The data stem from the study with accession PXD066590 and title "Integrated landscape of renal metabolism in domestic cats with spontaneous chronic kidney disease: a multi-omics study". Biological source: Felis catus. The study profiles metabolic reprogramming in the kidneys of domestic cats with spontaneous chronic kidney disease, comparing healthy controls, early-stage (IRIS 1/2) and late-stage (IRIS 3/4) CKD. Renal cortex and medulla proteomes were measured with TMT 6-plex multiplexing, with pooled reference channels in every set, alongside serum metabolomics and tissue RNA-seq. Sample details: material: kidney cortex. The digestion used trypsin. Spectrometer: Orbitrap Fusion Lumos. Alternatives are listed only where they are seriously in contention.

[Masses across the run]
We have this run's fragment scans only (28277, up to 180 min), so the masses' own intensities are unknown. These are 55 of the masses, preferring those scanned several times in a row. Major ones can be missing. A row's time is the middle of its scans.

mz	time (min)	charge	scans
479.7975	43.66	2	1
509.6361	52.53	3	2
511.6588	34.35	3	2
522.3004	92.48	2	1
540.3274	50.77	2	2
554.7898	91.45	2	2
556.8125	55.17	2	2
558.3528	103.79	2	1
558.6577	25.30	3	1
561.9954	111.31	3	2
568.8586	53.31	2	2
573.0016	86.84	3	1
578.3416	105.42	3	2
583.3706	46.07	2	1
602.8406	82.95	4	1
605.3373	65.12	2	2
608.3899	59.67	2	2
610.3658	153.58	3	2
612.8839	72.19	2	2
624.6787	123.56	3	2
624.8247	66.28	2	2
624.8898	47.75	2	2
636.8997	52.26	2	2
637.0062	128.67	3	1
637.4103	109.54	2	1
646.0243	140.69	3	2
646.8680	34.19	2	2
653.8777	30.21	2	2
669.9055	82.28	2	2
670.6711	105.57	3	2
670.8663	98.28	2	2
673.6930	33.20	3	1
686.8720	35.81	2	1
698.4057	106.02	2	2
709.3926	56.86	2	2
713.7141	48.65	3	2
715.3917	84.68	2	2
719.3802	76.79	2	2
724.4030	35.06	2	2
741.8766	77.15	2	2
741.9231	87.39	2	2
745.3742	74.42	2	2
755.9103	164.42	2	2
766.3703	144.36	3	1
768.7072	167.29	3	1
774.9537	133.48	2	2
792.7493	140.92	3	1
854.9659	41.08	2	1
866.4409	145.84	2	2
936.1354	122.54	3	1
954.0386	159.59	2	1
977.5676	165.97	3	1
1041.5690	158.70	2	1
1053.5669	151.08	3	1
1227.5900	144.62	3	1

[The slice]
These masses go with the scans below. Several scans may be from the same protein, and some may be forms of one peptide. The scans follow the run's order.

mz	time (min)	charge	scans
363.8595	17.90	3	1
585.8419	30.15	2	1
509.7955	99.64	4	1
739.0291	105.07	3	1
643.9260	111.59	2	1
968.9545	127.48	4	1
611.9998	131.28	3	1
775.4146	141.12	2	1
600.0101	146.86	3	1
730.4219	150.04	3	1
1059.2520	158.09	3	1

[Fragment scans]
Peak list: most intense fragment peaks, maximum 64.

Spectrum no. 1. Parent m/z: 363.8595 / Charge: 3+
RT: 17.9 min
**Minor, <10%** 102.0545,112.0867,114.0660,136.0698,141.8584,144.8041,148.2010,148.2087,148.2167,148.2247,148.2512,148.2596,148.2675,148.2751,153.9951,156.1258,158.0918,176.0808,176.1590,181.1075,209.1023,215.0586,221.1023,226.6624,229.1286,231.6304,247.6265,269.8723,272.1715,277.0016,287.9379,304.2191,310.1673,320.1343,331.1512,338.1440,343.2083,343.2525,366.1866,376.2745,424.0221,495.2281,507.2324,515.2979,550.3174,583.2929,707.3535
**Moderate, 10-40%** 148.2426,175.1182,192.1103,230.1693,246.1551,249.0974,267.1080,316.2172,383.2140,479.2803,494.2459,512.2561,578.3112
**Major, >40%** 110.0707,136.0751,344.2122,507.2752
ID: (+229.16)-NYAEHAR - high
Peak identities: b1 (344.2122) | b2 (507.2752) | Y immonium (136.0751) | H immonium (110.0707) | y1 (175.1182) | y3 (383.2140) | a2 (479.2803) | y2 (246.1551) | whole tag (230.1693) | y3^2+ (192.1103) | y4 (512.2561) | b3 (578.3112) | int EH-H2O (249.0974) | y4-H2O (494.2459) | a1 (316.2172) | int EH (267.1080) | int HA (209.1023) | E immonium (102.0545) | y5 (583.2929) | a3 (550.3174) | b4 (707.3535) | int AEH-H2O (320.1343) | y2-NH3 (229.1286) | y3-NH3 (366.1866) | y4-H2O^2+ (247.6265) | y1-NH3 (158.0918) | y4-NH3 (495.2281) | int HA-CO (181.1075) | int AEH (338.1440) | R-NH3 immonium (112.0867)

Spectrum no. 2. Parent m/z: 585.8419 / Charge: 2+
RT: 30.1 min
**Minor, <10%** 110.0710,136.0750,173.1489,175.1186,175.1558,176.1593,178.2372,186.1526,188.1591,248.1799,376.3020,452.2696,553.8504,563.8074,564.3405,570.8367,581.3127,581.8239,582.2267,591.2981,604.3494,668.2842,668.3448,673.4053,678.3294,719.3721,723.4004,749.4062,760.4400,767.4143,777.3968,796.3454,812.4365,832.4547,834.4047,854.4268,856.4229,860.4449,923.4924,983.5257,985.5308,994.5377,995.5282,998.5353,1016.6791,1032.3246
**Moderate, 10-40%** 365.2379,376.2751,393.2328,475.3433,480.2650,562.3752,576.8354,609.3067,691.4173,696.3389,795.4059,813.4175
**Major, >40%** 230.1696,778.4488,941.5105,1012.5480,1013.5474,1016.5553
ID: unidentified

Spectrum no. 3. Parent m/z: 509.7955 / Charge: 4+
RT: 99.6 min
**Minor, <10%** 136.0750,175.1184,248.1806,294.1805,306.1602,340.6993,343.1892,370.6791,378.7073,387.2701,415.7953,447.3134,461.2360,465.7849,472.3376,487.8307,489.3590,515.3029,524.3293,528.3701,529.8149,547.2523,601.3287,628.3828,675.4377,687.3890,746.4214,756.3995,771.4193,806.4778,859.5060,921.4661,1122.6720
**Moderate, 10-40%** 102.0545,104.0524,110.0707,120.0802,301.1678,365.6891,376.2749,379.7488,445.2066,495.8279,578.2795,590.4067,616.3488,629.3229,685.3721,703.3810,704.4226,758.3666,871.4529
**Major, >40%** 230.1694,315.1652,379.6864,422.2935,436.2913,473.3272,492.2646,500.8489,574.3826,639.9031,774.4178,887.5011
ID: (+229.16)-FDHEMFGLK(+229.16)PK(+229.16) - high
Peak identities: b4^2+ (379.6864) | y6^2+ (574.3826) | b2 (492.2646) | y5^2+ (500.8489) | y7^2+ (639.9031) | b3^2+ (315.1652) | y2 (473.3272) | whole tag (230.1694) | b3 (629.3229) | y1 (376.2749) | H immonium (110.0707) | F immonium (120.0802) | b5^2+ (445.2066) | M immonium (104.0524) | E immonium (102.0545) | b4 (758.3666) | y8^2+ (704.4226) | a3 (601.3287) | y3^2+ (415.7953) | y4^2+ (472.3376) | b7^2+ (547.2523) | int GLK(+229.16) (528.3701) | int FGLK(+229.16) (675.4377) | b3-H2O^2+ (306.1602) | b4-H2O^2+ (370.6791)

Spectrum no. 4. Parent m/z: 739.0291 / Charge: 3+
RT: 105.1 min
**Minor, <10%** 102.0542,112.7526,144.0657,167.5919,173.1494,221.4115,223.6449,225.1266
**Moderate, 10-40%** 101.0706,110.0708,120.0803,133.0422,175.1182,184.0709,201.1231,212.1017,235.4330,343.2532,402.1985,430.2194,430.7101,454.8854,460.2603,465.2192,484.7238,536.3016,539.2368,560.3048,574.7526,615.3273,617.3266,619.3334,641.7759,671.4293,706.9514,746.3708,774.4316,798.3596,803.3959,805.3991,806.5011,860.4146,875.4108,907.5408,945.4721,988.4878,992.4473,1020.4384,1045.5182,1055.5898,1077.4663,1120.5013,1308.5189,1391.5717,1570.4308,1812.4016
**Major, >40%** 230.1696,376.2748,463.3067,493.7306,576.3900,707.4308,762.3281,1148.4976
ID: (+229.16)-LGC(+57.02)GEGGC(+57.02)GAC(+57.02)TVMLSK(+229.16) - high
Peak identities: y4 (707.4308) | y2 (463.3067) | y1 (376.2748) | y3 (576.3900) | whole tag (230.1696) | b10 (1148.4976) | b7 (860.4146) | b5 (746.3708) | b9 (1077.4663) | b3 (560.3048) | b6 (803.3959) | b4 (617.3266) | b1 (343.2532) | C(cam) immonium (133.0422) | y5 (806.5011) | b8 (1020.4384) | b11 (1308.5189) | a10 (1120.5013) | b12-H2O (1391.5717) | a8 (992.4473) | y6 (907.5408) | int TV (201.1231) | y2-NH3^2+ (223.6449) | E immonium (102.0542)

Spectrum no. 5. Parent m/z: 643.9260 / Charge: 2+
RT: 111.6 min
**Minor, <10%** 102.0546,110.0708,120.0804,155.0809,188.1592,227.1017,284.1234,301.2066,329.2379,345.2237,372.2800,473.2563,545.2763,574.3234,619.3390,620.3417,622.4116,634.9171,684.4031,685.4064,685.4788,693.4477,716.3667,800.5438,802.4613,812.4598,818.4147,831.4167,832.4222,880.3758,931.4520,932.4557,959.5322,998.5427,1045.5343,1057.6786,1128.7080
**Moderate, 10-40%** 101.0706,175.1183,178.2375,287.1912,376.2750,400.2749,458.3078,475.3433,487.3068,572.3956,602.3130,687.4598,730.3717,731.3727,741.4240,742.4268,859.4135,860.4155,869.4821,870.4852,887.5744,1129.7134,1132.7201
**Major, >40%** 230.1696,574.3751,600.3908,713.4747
ID: (+229.16)-GLSIIPTK(+229.16) - high
Peak identities: y3 (574.3751) | b5 (713.4747) | whole tag (230.1696) | b4 (600.3908) | y1 (376.2750) | b3 (487.3068) | y4 (687.4598) | a4 (572.3956) | b1 (287.1912) | y6 (887.5744) | b2 (400.2749) | a5 (685.4788) | a2 (372.2800) | precursor-H2O^2+ (634.9171) | y5 (800.5438)

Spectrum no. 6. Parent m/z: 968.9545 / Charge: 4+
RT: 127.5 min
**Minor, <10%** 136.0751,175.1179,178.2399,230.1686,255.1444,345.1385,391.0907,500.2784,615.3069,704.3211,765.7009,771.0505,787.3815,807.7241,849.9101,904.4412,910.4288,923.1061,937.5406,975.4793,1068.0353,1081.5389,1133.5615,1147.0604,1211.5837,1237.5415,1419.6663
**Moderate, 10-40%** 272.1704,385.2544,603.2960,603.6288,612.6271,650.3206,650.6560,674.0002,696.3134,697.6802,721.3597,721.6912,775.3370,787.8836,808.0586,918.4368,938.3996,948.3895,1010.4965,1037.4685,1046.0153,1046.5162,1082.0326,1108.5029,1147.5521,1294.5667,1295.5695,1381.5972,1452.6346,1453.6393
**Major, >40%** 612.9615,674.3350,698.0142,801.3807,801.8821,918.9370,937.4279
ID: (+229.16)-GQC(+57.02)EEDMVGRPLPHLAAAMQASGEAVYC(+57.02)DDIPR - high
Peak identities: b12^2+ iso1 (801.8821) | b14^3+ iso1 (612.9615) | b12^2+ (801.3807) | b16^3+ iso1 (674.3350) | b14^2+ iso1 (918.9370) | y7 (938.3996) | b14^3+ (612.6271) | b14^2+ (918.4368) | y2 (272.1704) | y3 (385.2544) | b16^3+ (674.0002) | b15^3+ iso1 (650.6560) | b17^2+ iso1 (1046.5162) | b6 (948.3895) | b17^3+ (697.6802) | b18^2+ iso1 (1082.0326) | b20^3+ iso1 (808.0586) | y9 (1108.5029) | y12 (1381.5972) | b18^3+ iso1 (721.6912) | y8 (1037.4685) | y6 (775.3370) | b15^3+ (650.3206) | y11 iso1 (1295.5695) | y13 iso1 (1453.6393) | b16^2+ (1010.4965) | b10^2+ (696.3134) | b17^2+ (1046.0153) | y13 (1452.6346) | b19^2+ iso1 (1147.5521) | b18^3+ (721.3597) | y11 (1294.5667) | y4 (500.2784) | b18^2+ (1081.5389) | b20^3+ (807.7241) | b13^2+ (849.9101) | y1 (175.1179) | y5 (615.3069) | y2-NH3 (255.1444) | Y immonium (136.0751) | b4 (704.3211) | int ASGE (345.1385) | b19^2+ (1147.0604) | int C(+57.02)DD (391.0907) | whole tag (230.1686) | y10 (1237.5415)

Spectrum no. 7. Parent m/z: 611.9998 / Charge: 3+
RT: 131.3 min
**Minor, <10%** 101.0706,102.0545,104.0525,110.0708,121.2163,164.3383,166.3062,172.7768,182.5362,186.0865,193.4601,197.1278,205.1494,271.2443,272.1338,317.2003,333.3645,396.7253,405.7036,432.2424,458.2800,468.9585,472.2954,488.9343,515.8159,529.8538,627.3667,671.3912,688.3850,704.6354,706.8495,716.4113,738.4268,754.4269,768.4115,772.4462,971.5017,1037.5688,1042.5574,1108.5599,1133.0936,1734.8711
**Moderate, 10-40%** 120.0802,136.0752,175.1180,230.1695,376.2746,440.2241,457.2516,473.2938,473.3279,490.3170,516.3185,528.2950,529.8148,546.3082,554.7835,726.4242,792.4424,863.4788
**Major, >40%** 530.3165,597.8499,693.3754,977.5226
ID: (+229.16)-TQSFVANMLGVPANR - high
Peak identities: b4 (693.3754) | b7 (977.5226) | y7 (726.4242) | y4 (457.2516) | b6 (863.4788) | F immonium (120.0802) | whole tag (230.1695) | b5 (792.4424) | b3 (546.3082) | y4-NH3 (440.2241) | y1 (175.1180) | b3-H2O (528.2950) | y9 (971.5017) | M immonium (104.0525) | y10 (1042.5574) | b8 (1108.5599) | y2-NH3 (272.1338) | Q immonium (101.0706)

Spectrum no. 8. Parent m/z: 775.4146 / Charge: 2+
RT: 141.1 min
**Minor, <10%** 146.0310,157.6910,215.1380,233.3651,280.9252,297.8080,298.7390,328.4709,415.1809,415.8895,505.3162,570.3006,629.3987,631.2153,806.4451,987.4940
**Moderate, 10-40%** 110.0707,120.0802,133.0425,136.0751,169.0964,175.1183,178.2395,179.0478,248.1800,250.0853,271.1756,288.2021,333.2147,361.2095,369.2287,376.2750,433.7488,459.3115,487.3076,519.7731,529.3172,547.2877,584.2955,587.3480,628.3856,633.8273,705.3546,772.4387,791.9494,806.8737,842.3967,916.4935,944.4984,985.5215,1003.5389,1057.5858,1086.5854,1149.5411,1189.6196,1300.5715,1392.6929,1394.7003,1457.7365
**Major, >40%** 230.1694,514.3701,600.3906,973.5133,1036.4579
ID: (+229.16)-MWSASEDLLLR - high
Peak identities: whole tag (230.1694) | y4 (514.3701) | b7 (1036.4579) | y1 (175.1183) | b1 (361.2095) | y10 (1189.6196) | y9 (1003.5389) | b8 (1149.5411) | b2 (547.2877) | a1 (333.2147) | y2-NH3 (271.1756) | y2 (288.2021) | b4 (705.3546) | y9-H2O (985.5215) | y5 (629.3987)

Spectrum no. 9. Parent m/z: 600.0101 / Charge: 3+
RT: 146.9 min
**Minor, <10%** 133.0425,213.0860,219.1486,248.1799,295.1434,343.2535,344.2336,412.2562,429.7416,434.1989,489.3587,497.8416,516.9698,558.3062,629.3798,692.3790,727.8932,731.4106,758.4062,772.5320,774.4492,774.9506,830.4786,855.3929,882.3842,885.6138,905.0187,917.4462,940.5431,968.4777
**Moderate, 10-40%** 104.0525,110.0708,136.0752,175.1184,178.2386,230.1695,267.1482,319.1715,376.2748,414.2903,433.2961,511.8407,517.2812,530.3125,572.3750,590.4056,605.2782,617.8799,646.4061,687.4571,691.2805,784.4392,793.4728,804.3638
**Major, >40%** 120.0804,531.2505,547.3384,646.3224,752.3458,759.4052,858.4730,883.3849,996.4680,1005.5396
ID: (+229.16)-TADELVFFVNGK(+229.16) - high
Peak identities: F immonium (120.0804) | b5 (759.4052) | b6 (858.4730) | y3 (547.3384) | b4 (646.3224) | b7 (1005.5396) | y2 (433.2961) | y4 (646.4061) | y1 (376.2748) | whole tag (230.1695) | y5 (793.4728) | y3-NH3 (530.3125) | b3 (517.2812) | int FF-CO (267.1482) | a6 (830.4786) | y6 (940.5431) | int FF (295.1434) | a5 (731.4106) | y4-NH3 (629.3798)

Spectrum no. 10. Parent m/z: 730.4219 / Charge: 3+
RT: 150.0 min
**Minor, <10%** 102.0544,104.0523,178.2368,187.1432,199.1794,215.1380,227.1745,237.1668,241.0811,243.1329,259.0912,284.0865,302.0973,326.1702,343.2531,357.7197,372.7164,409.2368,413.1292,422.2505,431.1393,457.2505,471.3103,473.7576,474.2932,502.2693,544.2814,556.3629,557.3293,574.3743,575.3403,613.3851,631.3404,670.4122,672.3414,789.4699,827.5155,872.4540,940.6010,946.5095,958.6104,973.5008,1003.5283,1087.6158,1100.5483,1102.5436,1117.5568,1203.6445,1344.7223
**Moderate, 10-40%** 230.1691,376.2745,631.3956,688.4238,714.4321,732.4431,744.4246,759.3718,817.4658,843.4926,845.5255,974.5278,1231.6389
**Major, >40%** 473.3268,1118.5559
ID: (+229.16)-IMTLEEGDIILTGTPK(+229.16) - high
Peak identities: b8 (1118.5559) | y2 (473.3268) | b5 (817.4658) | b9 (1231.6389) | y4 (631.3956) | y5 (732.4431) | b4 (688.4238) | y1 (376.2745) | whole tag (230.1691) | y6 (845.5255) | y5-H2O (714.4321) | b3 (575.3403) | y4-H2O (613.3851) | y6-H2O (827.5155) | b6 (946.5095) | y3 (574.3743) | int EGD (302.0973) | b1 (343.2531) | b2 (474.2932) | b10 (1344.7223) | int EGD-H2O (284.0865) | E immonium (102.0544) | b7 (1003.5283) | y2^2+ (237.1668) | y7 (958.6104) | int TL (215.1380) | int EEGD (431.1393) | int II-CO (199.1794) | int EE (259.0912) | int TL-CO (187.1432) | b8-H2O (1100.5483) | y7-H2O (940.6010) | a9 (1203.6445) | int EE-H2O (241.0811) | b4-H2O (670.4122) | int II (227.1745) | int LE (243.1329) | y3-H2O (556.3629) | M immonium (104.0523) | y5-H2O^2+ (357.7197) | a5 (789.4699) | b3-H2O (557.3293)

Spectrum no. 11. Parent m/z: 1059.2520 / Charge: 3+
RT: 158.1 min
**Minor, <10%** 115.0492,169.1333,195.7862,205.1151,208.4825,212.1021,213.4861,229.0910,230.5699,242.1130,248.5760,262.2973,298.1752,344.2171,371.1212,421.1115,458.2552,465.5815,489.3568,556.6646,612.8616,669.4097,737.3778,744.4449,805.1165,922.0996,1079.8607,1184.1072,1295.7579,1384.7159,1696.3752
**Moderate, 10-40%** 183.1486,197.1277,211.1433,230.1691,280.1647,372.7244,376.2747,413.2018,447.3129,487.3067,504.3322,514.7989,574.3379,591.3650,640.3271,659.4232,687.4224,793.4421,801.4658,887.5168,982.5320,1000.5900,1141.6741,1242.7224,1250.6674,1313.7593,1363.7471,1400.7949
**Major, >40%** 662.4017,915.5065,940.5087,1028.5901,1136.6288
ID: (+229.16)-SVASIGGNIITASPISDLNPVFMASGAK(+229.16) - high
Peak identities: b8 (915.5065) | y9 (1136.6288) | b9 (1028.5901) | y7 (940.5087) | y5 (662.4017) | y4 (591.3650) | b5 (687.4224) | y3 (504.3322) | y1 (376.2747) | b10 (1141.6741) | whole tag (230.1691) | y6 (793.4421) | b4 (574.3379) | int PI-CO (183.1486) | int PV (197.1277) | y10 (1250.6674) | b3 (487.3067) | b11 (1242.7224) | int PISD (413.2018) | b7 (801.4658) | b13 (1400.7949) | a9 (1000.5900) | y11 (1363.7471) | int PISDLN (640.3271) | a8 (887.5168) | b12 (1313.7593) | int SPI-H2O (280.1647) | int PI (211.1433) | y2 (447.3129) | a5 (659.4232) | int SPI (298.1752) | b6 (744.4449) | b12-H2O (1295.7579) | b5-H2O (669.4097) | int PV-CO (169.1333) | int NP (212.1021) | int GGN (229.0910) | int GG (115.0492)

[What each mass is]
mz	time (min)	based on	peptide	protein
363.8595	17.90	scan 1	(+229.16)-NYAEHAR	FAHD1
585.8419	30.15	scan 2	unlabelled	-
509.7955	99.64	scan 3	(+229.16)-FDHEMFGLK(+229.16)PK(+229.16)	FMO5
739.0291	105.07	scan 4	(+229.16)-LGC(+57.02)GEGGC(+57.02)GAC(+57.02)TVMLSK(+229.16)	XDH
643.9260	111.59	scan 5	(+229.16)-GLSIIPTK(+229.16)	XDH
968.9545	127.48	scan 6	(+229.16)-GQC(+57.02)EEDMVGRPLPHLAAAMQASGEAVYC(+57.02)DDIPR	XDH
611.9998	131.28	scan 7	(+229.16)-TQSFVANMLGVPANR	XDH
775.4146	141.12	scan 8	(+229.16)-MWSASEDLLLR	IQGAP2
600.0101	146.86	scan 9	(+229.16)-TADELVFFVNGK(+229.16)	XDH
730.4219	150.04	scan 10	(+229.16)-IMTLEEGDIILTGTPK(+229.16)	FAHD1
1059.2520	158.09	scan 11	(+229.16)-SVASIGGNIITASPISDLNPVFMASGAK(+229.16)	XDH

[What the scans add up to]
- Scans 1 and 10: 2 peptides of Oxaloacetate tautomerase FAHD1, mitochondrial (FAHD1, A0ABI7WB50). These scans cover residues 23-29 and 176-191 of its 221 residues.
- Scans 4, 5, 6, 7, 9 and 11: 6 peptides of Xanthine dehydrogenase/oxidase (XDH, Q9MYW6). These scans cover residues 2-13, 41-57, 342-369, 565-597, 771-785 and 996-1003 of its 1331 residues.